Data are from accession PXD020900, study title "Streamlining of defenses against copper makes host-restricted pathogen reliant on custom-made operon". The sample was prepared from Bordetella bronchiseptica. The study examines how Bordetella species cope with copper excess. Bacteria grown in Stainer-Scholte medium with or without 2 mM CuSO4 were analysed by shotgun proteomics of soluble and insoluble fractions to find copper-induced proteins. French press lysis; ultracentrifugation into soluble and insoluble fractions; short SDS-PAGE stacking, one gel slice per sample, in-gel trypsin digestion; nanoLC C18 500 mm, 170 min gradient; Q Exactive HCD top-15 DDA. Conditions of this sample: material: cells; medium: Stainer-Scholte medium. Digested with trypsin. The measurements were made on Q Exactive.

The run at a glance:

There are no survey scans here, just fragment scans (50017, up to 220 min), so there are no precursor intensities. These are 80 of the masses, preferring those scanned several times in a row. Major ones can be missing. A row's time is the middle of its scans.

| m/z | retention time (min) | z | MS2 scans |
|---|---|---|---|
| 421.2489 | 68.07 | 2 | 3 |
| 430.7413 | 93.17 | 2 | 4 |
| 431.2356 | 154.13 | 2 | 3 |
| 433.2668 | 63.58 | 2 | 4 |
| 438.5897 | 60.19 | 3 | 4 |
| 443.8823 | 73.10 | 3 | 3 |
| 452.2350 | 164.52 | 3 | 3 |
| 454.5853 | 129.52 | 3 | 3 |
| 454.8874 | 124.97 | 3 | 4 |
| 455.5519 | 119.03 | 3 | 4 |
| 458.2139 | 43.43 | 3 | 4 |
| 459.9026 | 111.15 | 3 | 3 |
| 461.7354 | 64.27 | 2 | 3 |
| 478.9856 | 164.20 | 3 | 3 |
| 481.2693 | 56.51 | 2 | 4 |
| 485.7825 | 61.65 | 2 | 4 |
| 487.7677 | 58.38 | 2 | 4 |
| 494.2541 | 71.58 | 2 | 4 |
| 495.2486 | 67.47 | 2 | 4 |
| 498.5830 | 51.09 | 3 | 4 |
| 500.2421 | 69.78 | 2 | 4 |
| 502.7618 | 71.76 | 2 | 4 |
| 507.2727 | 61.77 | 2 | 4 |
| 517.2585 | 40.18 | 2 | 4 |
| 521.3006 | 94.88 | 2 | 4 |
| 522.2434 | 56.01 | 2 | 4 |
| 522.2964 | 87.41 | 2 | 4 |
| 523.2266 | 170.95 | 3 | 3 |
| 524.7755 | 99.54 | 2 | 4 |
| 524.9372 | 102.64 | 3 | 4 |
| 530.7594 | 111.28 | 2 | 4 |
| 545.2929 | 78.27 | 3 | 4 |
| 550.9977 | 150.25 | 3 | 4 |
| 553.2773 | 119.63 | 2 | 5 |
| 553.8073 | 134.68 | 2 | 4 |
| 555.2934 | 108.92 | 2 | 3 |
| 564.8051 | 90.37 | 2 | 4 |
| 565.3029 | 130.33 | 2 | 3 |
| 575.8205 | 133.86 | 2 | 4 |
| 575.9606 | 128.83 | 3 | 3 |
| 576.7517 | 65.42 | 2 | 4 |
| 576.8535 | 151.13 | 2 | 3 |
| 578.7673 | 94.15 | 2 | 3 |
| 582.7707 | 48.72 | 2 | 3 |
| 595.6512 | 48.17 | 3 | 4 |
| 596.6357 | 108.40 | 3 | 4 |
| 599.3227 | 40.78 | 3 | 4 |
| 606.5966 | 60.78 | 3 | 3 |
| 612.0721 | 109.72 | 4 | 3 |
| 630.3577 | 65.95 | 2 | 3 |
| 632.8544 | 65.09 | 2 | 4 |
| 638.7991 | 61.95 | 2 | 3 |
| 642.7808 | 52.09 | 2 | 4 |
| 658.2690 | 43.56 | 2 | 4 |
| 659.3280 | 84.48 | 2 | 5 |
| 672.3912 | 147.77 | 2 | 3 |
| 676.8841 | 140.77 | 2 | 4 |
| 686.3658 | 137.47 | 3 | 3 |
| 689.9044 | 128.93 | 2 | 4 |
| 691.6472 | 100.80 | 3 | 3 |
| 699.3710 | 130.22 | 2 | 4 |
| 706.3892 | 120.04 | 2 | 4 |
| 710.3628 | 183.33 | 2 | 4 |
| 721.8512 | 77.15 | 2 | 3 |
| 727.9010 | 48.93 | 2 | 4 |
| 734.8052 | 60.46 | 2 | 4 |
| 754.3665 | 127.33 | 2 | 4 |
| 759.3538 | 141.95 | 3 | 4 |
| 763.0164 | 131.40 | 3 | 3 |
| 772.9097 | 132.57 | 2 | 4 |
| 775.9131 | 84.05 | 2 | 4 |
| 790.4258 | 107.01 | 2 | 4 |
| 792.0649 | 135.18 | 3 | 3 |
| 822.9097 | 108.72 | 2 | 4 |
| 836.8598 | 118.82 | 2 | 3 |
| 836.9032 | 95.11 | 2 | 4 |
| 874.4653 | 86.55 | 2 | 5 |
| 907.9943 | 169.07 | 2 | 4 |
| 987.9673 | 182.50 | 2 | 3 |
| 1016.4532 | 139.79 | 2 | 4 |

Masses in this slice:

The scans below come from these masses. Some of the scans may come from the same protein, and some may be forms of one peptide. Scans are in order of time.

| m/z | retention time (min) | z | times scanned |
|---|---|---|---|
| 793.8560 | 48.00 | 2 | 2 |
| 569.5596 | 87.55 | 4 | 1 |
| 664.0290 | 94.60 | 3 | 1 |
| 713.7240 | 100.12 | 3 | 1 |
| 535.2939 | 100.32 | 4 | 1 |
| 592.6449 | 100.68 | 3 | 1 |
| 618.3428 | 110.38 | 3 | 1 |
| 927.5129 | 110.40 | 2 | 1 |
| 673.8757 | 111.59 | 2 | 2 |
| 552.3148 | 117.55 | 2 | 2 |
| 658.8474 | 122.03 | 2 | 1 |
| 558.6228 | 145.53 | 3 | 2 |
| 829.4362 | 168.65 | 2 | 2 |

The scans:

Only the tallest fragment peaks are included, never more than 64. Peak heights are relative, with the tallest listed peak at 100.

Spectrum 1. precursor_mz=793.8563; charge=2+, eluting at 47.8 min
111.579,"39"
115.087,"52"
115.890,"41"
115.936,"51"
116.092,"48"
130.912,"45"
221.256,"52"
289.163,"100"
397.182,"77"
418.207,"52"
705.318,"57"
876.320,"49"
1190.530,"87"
Fragment annotation: 289.16 is y3, 418.21 is y4, 705.32 is y7, 1190.53 is y12, 397.18 is b3
Potential peptides: {"[Gln->pyro-Glu]-QERPSTAETGEEGGR": 0.90}

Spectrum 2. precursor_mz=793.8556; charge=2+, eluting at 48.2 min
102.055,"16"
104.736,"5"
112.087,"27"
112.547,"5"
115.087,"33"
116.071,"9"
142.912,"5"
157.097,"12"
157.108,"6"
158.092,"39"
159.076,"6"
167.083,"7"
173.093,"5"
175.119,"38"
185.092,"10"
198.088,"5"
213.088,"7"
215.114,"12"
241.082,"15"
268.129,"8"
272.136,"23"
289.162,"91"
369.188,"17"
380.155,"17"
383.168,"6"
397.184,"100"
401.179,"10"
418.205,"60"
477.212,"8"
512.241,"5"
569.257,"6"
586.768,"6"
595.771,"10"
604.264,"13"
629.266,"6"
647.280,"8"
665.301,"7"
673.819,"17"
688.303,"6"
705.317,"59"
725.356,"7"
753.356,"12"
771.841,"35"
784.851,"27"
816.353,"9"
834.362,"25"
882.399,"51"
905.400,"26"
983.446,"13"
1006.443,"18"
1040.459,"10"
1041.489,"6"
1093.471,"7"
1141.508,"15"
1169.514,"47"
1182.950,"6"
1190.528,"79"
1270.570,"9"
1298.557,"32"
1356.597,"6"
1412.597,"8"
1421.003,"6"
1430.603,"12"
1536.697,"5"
The same precursor as scan 1. Shared peaks include scan 1's b3, y3, y4, y7 and y12.
Fragment annotation: 175.12 is y1, 289.16 is y3, 418.21 is y4, 604.26 is y6, 705.32 is y7, 834.36 is y8, 905.40 is y9, 1006.44 is y10, 1093.47 is y11, 1190.53 is y12, 595.77 is y12^2+, 673.82 is y13^2+, 241.08 is b2, 397.18 is b3, 753.36 is b7, 882.40 is b8, 983.45 is b9, 1040.46 is b10, 1169.51 is b11, 1298.56 is b12, 1412.60 is b14, 157.11 is y1-H2O, 158.09 is y1-NH3, 215.11 is y2-NH3, 272.14 is y3-NH3, 401.18 is y4-NH3, 816.35 is y8-H2O, 586.77 is y12-H2O^2+, 380.16 is b3-NH3, 477.21 is b4-NH3, 213.09 is a2, 369.19 is a3, 725.36 is a7, 1141.51 is a11, 784.85 is prec-H2O^2+, 157.10 is int PS-CO, 159.08 is int TG, 167.08 is int PS-H2O, 173.09 is int TA, 185.09 is int PS, 102.06 is imm(E), 112.09 is imm(R-NH3)
Potential peptides: {"[Gln->pyro-Glu]-QERPSTAETGEEGGR": 0.99}

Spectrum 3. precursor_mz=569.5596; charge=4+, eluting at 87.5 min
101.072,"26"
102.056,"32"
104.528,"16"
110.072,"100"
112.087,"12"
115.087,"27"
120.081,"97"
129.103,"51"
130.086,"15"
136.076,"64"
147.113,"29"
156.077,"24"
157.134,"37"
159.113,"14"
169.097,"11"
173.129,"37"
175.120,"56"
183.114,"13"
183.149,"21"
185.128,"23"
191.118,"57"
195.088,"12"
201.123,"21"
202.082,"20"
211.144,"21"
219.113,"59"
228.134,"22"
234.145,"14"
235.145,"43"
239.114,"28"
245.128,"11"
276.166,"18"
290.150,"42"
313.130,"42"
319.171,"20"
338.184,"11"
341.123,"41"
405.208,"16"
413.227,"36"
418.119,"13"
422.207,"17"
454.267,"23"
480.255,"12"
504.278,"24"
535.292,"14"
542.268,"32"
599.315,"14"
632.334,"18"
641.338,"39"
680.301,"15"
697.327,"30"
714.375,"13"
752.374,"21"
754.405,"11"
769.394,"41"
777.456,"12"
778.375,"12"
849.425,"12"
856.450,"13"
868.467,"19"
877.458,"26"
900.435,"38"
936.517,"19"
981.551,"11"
Fragment annotation: 156.08 is y1, 413.23 is y3, 542.27 is y4, 641.34 is y5, 769.39 is y6, 868.47 is y7, 981.55 is y8, 754.41 is y13^2+, 599.32 is b11^2+, 752.37 is y6-NH3, 102.06 is a1, 454.27 is int PVASV, 101.07 is imm(Q), 110.07 is imm(H), 112.09 is imm(R-NH3)
Potential peptides: {"ERKPVASVSNEPLVQVETRH": 0.90}

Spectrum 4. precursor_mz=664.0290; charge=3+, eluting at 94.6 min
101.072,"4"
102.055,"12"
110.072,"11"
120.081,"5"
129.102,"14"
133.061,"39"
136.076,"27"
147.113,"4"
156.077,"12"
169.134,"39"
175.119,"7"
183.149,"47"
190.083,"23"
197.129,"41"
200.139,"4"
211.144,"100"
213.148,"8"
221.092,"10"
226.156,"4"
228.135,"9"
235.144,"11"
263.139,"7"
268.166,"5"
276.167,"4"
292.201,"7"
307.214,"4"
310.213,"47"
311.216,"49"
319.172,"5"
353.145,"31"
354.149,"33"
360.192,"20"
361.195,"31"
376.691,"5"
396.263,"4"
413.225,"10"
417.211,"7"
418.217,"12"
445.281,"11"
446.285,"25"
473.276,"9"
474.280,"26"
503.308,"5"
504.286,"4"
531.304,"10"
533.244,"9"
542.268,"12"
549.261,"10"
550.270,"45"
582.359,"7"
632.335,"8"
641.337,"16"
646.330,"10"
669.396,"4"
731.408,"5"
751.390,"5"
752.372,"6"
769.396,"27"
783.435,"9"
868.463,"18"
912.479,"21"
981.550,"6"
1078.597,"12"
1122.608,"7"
Compared with scan 3, the neutral mass is about 285.14 Da lighter. Shared peaks include scan 3's y1, y3, y4, y5, y6, y7 and y8.
Fragment annotation: 156.08 is y1, 413.23 is y3, 542.27 is y4, 641.34 is y5, 769.40 is y6, 868.46 is y7, 981.55 is y8, 1078.60 is y9, 226.16 is b2, 396.26 is b4, 582.36 is b6, 669.40 is b7, 783.44 is b8, 912.48 is b9, 1122.61 is b11, 751.39 is y6-H2O, 752.37 is y6-NH3, 376.69 is y6-NH3^2+, 307.21 is b3-H2O, 101.07 is imm(Q), 102.06 is imm(E), 110.07 is imm(H)
Potential peptides: {"KPVASVSNEPLVQVETRH": 0.99}

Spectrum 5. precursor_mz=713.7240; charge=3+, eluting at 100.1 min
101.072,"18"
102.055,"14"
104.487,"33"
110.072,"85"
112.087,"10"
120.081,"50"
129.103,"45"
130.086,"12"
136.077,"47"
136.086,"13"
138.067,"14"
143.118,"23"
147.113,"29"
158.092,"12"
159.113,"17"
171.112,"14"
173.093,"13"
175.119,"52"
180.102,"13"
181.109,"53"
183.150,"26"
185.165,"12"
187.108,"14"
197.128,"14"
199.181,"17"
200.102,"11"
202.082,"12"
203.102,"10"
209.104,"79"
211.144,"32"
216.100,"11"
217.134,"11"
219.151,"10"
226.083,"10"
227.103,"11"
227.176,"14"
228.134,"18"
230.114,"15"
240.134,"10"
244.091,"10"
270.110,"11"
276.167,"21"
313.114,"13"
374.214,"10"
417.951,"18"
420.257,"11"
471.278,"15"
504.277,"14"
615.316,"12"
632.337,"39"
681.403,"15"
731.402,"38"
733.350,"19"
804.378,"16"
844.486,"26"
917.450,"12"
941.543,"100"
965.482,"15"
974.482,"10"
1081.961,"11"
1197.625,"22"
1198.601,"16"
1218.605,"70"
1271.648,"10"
Fragment annotation: 175.12 is y1, 276.17 is y2, 504.28 is y4, 632.34 is y5, 731.40 is y6, 844.49 is y7, 941.54 is y8, 471.28 is y8^2+, 1271.65 is y11, 681.40 is b6, 1197.63 is b11, 158.09 is y1-NH3, 615.32 is y5-NH3, 102.06 is a1, 101.07 is imm(Q), 112.09 is imm(R-NH3)
Potential peptides: {"ERKPVASVSNEPLVQVETR picked at isotope +1": 0.98}

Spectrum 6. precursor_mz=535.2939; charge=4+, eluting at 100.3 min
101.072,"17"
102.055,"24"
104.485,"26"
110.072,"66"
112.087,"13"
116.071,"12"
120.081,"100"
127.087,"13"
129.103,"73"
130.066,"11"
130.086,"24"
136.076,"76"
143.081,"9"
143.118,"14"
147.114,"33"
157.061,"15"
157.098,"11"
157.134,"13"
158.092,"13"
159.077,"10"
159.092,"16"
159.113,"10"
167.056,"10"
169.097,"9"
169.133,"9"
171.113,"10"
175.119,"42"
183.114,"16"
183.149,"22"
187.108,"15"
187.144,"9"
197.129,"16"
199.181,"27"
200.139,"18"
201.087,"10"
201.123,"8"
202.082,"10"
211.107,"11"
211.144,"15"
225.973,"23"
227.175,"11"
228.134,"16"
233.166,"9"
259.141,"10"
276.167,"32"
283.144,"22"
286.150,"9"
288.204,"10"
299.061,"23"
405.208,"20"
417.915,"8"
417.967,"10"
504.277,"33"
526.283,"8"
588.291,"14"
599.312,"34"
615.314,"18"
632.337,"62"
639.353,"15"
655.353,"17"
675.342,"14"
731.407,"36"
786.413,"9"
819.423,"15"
Against scan 3, the neutral mass is about 137.06 Da lighter. Shared peaks include that scan's b11^2+. Moved by the same mass: scan 3's y3 to 276.17 (y2 here), y4 to 405.21 (y3 here), y5 to 504.28 (y4 here), y6 to 632.34 (y5 here), y7 to 731.41 (y6 here).
Fragment annotation: 175.12 is y1, 276.17 is y2, 405.21 is y3, 504.28 is y4, 632.34 is y5, 731.41 is y6, 286.15 is b2, 599.31 is b11^2+, 655.35 is b18^3+, 158.09 is y1-NH3, 259.14 is y2-NH3, 615.31 is y5-NH3, 526.28 is b10-NH3^2+, 102.06 is a1, 101.07 is imm(Q), 112.09 is imm(R-NH3)
Potential peptides: {"ERKPVASVSNEPLVQVETR": 0.90}

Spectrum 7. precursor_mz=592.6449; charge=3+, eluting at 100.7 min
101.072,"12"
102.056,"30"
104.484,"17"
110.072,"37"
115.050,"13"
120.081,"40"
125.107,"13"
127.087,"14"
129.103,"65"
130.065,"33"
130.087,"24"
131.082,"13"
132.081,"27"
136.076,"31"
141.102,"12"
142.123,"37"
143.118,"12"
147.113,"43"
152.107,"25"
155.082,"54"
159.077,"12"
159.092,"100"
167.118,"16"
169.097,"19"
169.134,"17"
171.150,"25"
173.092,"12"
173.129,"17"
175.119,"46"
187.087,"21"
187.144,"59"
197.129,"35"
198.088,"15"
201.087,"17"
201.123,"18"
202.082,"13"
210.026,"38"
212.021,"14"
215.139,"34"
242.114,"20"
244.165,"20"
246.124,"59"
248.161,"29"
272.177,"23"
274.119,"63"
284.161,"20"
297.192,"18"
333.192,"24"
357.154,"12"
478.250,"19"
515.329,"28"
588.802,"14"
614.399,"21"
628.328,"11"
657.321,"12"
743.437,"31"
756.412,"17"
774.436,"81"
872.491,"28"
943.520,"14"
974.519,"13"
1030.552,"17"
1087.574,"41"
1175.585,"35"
Fragment annotation: 147.11 is y1, 248.16 is y2, 478.25 is y4, 774.44 is y7, 974.52 is y9, 1175.59 is y12, 215.14 is b2, 129.10 is y1-H2O, 130.09 is y1-NH3, 197.13 is b2-H2O, 284.16 is b3-H2O, 187.14 is a2, 202.08 is int GGS, 297.19 is int PAK, 628.33 is int PAKTET, 102.06 is imm(E), 159.09 is imm(W)
Potential peptides: {"LTSWLGGSAEPAKTETK": 0.90}

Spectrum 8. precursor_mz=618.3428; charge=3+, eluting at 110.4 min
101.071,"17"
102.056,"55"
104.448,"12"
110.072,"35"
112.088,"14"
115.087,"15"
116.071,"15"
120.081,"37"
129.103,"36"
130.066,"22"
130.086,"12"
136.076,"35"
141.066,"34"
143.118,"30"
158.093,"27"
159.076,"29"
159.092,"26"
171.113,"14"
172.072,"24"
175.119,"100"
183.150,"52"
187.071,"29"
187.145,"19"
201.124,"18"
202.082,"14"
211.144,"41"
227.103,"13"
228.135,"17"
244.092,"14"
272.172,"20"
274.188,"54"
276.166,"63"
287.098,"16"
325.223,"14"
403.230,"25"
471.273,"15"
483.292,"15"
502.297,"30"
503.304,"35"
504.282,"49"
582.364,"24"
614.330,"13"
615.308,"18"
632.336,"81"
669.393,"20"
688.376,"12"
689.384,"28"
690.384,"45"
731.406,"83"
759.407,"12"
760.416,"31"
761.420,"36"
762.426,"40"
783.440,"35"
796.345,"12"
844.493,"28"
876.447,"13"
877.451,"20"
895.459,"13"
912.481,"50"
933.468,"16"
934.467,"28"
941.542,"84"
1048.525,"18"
Against scan 4, the neutral mass is about 137.06 Da lighter. Shared peaks include that scan's b6, b7, b8 and b9. Moved by the same mass: scan 4's y3 to 276.17 (y2 here), y5 to 504.28 (y4 here), y6 to 632.34 (y5 here), y7 to 731.41 (y6 here), y8 to 844.49 (y7 here).
Fragment annotation: 175.12 is y1, 276.17 is y2, 504.28 is y4, 632.34 is y5, 731.41 is y6, 844.49 is y7, 941.54 is y8, 471.27 is y8^2+, 325.22 is b3, 483.29 is b5, 582.36 is b6, 669.39 is b7, 783.44 is b8, 912.48 is b9, 158.09 is y1-NH3, 614.33 is y5-H2O, 615.31 is y5-NH3, 895.46 is b9-NH3, 101.07 is imm(Q), 102.06 is imm(E), 112.09 is imm(R-NH3)
Potential peptides: {"KPVASVSNEPLVQVETR": 0.99}

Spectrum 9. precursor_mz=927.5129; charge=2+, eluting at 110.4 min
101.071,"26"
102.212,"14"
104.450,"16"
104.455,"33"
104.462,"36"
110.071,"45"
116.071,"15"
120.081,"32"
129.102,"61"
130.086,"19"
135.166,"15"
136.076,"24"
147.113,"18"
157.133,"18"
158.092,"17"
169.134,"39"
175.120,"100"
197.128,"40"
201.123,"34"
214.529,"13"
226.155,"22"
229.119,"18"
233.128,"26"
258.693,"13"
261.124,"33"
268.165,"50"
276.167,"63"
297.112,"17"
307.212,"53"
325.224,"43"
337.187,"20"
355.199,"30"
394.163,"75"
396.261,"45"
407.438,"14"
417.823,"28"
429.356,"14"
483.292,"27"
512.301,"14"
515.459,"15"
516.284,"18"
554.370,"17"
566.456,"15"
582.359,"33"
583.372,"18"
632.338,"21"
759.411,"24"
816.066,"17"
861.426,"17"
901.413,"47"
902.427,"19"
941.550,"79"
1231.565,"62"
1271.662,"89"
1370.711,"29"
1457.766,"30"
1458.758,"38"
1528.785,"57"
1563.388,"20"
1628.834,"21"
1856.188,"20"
Fragment annotation: 175.12 is y1, 276.17 is y2, 632.34 is y5, 941.55 is y8, 1271.66 is y11, 1370.71 is y12, 1457.77 is y13, 1528.79 is y14, 226.16 is b2, 325.22 is b3, 396.26 is b4, 483.29 is b5, 582.36 is b6, 158.09 is y1-NH3, 307.21 is b3-H2O, 554.37 is a6, 268.17 is int PVA, 355.20 is int PVAS, 101.07 is imm(Q), 1458.76 is y13 iso1
Potential peptides: {"KPVASVSNEPLVQVETR picked at isotope +1": 0.99}

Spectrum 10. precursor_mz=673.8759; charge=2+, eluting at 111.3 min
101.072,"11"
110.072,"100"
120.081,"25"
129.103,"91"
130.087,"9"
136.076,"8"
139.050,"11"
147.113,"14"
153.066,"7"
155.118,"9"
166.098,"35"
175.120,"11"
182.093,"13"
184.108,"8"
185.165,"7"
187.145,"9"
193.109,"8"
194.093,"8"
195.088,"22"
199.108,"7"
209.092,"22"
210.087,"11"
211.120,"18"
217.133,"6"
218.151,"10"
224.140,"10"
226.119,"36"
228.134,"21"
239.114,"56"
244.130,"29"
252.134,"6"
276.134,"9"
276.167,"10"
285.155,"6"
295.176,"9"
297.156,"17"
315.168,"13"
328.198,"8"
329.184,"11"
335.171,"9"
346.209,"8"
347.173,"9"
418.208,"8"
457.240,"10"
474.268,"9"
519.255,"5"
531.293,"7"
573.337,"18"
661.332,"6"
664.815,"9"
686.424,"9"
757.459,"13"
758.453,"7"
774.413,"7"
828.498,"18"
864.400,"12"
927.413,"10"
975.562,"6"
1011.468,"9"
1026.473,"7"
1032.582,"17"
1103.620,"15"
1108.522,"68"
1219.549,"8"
Fragment annotation: 147.11 is y1, 218.15 is y2, 346.21 is y3, 474.27 is y4, 573.34 is y5, 686.42 is y6, 757.46 is y7, 828.50 is y8, 975.56 is y9, 1032.58 is y10, 1103.62 is y11, 244.13 is b2, 315.17 is b3, 519.26 is b5, 661.33 is b7, 774.41 is b8, 129.10 is y1-H2O, 130.09 is y1-NH3, 328.20 is y3-H2O, 329.18 is y3-NH3, 457.24 is y4-NH3, 226.12 is b2-H2O, 297.16 is b3-H2O, 276.13 is int AGF, 347.17 is int AGFA, 101.07 is imm(Q), 120.08 is imm(F)
Potential peptides: {"DKAGFAAIVQQAK": 0.99}

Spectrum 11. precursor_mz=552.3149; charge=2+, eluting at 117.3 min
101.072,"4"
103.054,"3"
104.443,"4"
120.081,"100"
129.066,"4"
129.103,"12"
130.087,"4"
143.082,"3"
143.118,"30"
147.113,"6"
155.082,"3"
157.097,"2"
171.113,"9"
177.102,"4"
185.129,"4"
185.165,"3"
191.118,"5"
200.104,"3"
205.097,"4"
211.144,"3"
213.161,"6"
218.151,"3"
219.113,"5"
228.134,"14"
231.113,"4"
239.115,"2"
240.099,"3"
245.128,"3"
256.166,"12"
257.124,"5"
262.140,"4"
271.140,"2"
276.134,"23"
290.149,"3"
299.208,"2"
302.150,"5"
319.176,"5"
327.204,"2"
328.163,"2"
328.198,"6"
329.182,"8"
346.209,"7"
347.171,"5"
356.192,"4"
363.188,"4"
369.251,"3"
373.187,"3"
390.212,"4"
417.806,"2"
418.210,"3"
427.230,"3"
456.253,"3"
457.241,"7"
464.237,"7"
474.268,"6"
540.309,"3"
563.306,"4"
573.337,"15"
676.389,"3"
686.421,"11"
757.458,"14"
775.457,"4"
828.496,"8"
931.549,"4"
Against scan 10, the neutral mass is about 243.12 Da lighter. Recurring here: scan 10's y1, y2, y3, y4, y5, y6, y7 and y8. Moved by the same mass: that scan's b5 to 276.13 (b3 here), b7 to 418.21 (b5 here).
Fragment annotation: 147.11 is y1, 218.15 is y2, 346.21 is y3, 474.27 is y4, 573.34 is y5, 686.42 is y6, 757.46 is y7, 828.50 is y8, 129.07 is b2, 276.13 is b3, 347.17 is b4, 418.21 is b5, 129.10 is y1-H2O, 130.09 is y1-NH3, 328.20 is y3-H2O, 329.18 is y3-NH3, 457.24 is y4-NH3, 101.07 is a2, 319.18 is a4, 390.21 is a5, 143.08 is int AA, 177.10 is int GF-CO, 185.13 is int AI, 185.17 is int IV-CO, 191.12 is int FA-CO, 200.10 is int QA, 205.10 is int GF, 213.16 is int IV, 219.11 is int FA, 256.17 is int AAI, 257.12 is int QQ, 290.15 is int FAA, 328.16 is int QQA, 356.19 is int VQQ, 427.23 is int VQQA, 120.08 is imm(F)
Potential peptides: {"AGFAAIVQQAK": 0.99}
Probable second peptide in the scan: AVGVVLVTTDK, charge 2, m/z 551.33; its peaks: 171.11 is b2, 228.13 is b3, 262.14 is y2, 327.20 is b4, 363.19 is y3, 464.24 is y4, 563.31 is y5, 676.39 is y6, 775.46 is y7, 931.55 is y9

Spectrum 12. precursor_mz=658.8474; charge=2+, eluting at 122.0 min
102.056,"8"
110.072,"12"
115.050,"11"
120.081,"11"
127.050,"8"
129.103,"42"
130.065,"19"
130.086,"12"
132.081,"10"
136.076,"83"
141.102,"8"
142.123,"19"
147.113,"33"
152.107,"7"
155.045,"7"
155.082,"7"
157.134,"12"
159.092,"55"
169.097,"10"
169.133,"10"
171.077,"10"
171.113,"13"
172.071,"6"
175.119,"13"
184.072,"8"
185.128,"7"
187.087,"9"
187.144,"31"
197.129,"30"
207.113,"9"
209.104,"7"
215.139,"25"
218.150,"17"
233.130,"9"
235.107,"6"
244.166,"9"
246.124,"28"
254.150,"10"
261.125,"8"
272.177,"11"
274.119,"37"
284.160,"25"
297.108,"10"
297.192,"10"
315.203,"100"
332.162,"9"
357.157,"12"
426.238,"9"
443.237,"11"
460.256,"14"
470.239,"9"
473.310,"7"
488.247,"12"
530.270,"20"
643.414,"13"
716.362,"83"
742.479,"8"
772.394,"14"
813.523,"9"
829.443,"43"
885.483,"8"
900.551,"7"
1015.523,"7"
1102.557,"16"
Compared with scan 7, the neutral mass is about 459.23 Da lighter. Shared peaks include scan 7's b2 and y1. Shifted by that mass: scan 7's y7 to 315.20 (y3 here), y12 to 716.36 (y8 here).
Fragment annotation: 147.11 is y1, 218.15 is y2, 315.20 is y3, 716.36 is y8, 829.44 is y9, 1015.52 is y10, 1102.56 is y11, 215.14 is b2, 488.25 is b4, 129.10 is y1-H2O, 130.09 is y1-NH3, 297.19 is y3-H2O, 426.24 is y4-H2O, 197.13 is b2-H2O, 284.16 is b3-H2O, 470.24 is b4-H2O, 187.14 is a2, 460.26 is a4, 141.10 is int PA-CO, 169.10 is int PA, 171.11 is int LG, 246.12 is int SW-CO, 274.12 is int SW, 102.06 is imm(E), 159.09 is imm(W)
Potential peptides: {"LTSWLGGSAEPAK": 0.99}
Probable second peptide in the scan: GGSDTSAVAVAAAIK, charge 2, m/z 659.35; its peaks: 115.05 is b2, 473.31 is y5, 643.41 is y7, 742.48 is y8, 813.52 is y9, 900.55 is y10

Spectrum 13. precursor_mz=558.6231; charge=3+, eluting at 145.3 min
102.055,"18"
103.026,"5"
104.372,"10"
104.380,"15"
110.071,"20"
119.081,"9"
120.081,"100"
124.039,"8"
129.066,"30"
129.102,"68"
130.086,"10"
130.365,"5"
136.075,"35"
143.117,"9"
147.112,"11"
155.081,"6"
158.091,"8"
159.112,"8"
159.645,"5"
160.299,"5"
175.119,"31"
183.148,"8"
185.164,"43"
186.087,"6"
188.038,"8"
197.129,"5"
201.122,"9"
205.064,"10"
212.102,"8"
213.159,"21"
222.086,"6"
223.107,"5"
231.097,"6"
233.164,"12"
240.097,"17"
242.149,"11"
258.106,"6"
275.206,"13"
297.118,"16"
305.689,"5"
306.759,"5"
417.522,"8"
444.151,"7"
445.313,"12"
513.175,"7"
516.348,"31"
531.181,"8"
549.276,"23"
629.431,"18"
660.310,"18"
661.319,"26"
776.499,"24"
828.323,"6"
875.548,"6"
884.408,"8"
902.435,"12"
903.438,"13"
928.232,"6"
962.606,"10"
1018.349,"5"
Fragment annotation: 147.11 is y1, 275.21 is y2, 445.31 is y4, 516.35 is y5, 629.43 is y6, 776.50 is y7, 962.61 is y9, 258.11 is b2, 129.10 is y1-H2O, 130.09 is y1-NH3, 240.10 is b2-H2O, 297.12 is b3-H2O, 444.15 is b4-H2O, 531.18 is b5-H2O, 102.06 is a1, 242.15 is int IAG, 120.08 is imm(F), 136.08 is imm(Y)
Potential peptides: {"EQGM[Oxidation]SYSVFIAGLKK": 0.99}

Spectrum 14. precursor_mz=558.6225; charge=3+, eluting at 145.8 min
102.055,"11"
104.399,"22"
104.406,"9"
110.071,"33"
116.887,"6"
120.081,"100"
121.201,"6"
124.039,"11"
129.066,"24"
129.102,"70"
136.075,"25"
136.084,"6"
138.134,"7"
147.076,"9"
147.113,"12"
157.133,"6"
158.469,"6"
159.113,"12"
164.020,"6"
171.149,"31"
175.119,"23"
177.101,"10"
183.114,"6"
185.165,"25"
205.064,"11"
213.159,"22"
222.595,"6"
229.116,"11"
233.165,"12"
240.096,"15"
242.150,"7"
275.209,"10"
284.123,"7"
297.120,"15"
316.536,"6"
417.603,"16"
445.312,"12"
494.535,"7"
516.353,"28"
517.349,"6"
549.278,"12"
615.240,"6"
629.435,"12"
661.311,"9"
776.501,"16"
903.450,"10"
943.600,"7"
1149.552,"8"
Same precursor as scan 13. Recurring here: that scan's y1, y2, y4, y5, y6 and y7.
Fragment annotation: 147.11 is y1, 275.21 is y2, 445.31 is y4, 516.35 is y5, 629.44 is y6, 776.50 is y7, 129.10 is y1-H2O, 240.10 is b2-H2O, 297.12 is b3-H2O, 102.06 is a1, 242.15 is int IAG, 120.08 is imm(F), 136.08 is imm(Y)
Potential peptides: {"EQGM[Oxidation]SYSVFIAGLKK": 0.90}

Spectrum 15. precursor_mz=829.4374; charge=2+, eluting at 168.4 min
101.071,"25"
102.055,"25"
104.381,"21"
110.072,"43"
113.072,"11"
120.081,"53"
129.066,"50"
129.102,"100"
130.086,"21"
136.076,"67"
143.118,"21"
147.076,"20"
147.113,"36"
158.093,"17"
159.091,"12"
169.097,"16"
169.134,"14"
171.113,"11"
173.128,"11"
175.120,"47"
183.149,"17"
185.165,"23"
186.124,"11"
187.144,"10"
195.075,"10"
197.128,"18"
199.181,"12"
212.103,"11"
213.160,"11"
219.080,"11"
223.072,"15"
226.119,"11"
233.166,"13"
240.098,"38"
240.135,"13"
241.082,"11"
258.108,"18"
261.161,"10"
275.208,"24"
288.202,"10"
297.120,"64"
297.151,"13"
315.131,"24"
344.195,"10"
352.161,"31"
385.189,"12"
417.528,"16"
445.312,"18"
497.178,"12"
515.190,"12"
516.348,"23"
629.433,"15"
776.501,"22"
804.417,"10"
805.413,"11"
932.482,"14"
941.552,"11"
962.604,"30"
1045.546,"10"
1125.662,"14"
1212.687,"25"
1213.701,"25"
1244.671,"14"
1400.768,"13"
Compared with scan 14, this peptide measures about 15.99 Da lighter. The peaks in common include that scan's y1, y2, y4, y5, y6 and y7.
Fragment annotation: 147.11 is y1, 275.21 is y2, 445.31 is y4, 516.35 is y5, 629.43 is y6, 776.50 is y7, 962.60 is y9, 1125.66 is y10, 1212.69 is y11, 1400.77 is y13, 258.11 is b2, 315.13 is b3, 129.10 is y1-H2O, 130.09 is y1-NH3, 240.10 is b2-H2O, 241.08 is b2-NH3, 297.12 is b3-H2O, 515.19 is b5-H2O, 102.06 is a1, 129.07 is int AG, 143.12 is int GL-CO, 171.11 is int GL, 219.08 is int MS, 233.17 is int FI-CO, 261.16 is int FI, 101.07 is imm(Q), 120.08 is imm(F), 136.08 is imm(Y), 1213.70 is y11 iso1
Potential peptides: {"EQGMSYSVFIAGLKK": 0.99}

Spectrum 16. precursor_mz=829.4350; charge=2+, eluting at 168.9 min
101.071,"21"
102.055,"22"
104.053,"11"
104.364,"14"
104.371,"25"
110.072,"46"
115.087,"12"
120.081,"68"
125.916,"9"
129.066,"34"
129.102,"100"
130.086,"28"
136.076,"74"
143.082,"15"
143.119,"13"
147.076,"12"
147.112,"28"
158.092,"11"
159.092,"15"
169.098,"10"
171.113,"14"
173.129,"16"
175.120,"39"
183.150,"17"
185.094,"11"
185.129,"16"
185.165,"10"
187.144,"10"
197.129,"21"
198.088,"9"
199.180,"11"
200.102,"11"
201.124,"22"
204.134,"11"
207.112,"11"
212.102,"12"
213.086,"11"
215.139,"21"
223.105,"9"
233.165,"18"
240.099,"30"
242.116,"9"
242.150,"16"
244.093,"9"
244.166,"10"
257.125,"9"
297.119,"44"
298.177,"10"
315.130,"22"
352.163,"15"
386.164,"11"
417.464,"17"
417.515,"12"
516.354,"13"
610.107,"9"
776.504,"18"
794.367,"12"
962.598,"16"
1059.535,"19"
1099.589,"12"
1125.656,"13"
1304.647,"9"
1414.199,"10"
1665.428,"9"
The same precursor as scan 15. Recurring here: scan 15's b3, y1, y5, y7, y9 and y10.
Fragment annotation: 147.11 is y1, 516.35 is y5, 776.50 is y7, 962.60 is y9, 1125.66 is y10, 315.13 is b3, 129.10 is y1-H2O, 130.09 is y1-NH3, 240.10 is b2-H2O, 297.12 is b3-H2O, 102.06 is a1, 242.15 is int IAG, 101.07 is imm(Q), 104.05 is imm(M), 120.08 is imm(F), 136.08 is imm(Y)
Potential peptides: {"EQGMSYSVFIAGLKK": 0.90}

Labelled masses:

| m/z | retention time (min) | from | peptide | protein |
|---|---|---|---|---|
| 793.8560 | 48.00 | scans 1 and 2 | [Gln->pyro-Glu]-QERPSTAETGEEGGR | rne |
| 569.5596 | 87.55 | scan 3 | ERKPVASVSNEPLVQVETRH | rne |
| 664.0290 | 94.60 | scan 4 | KPVASVSNEPLVQVETRH | rne |
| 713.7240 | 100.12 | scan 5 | ERKPVASVSNEPLVQVETR picked at isotope +1 | rne |
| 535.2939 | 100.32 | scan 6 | ERKPVASVSNEPLVQVETR | rne |
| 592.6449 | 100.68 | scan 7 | LTSWLGGSAEPAKTETK | rne |
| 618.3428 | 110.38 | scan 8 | KPVASVSNEPLVQVETR | rne |
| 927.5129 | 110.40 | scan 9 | KPVASVSNEPLVQVETR picked at isotope +1 | rne |
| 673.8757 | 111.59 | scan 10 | DKAGFAAIVQQAK | rplT |
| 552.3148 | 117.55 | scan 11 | AGFAAIVQQAK | rplT |
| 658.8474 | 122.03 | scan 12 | LTSWLGGSAEPAK | rne |
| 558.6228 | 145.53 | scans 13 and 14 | EQGM[Oxidation]SYSVFIAGLKK | rplT |
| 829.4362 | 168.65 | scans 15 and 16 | EQGMSYSVFIAGLKK | rplT |

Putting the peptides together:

- Scans 1, 2, 3, 4, 5, 6, 7, 8, 9 and 12: 7 peptides of Ribonuclease E (rne, A0A0H3LUC4). These scans cover residues 564-580, 669-683 and 1027-1046 of its 1046 residues.
- Scans 10, 11, 13, 14, 15 and 16: 3 peptides of Large ribosomal subunit protein bL20 (rplT, Q7WKR6). These scans cover residues 71-85 and 102-114 of its 119 residues.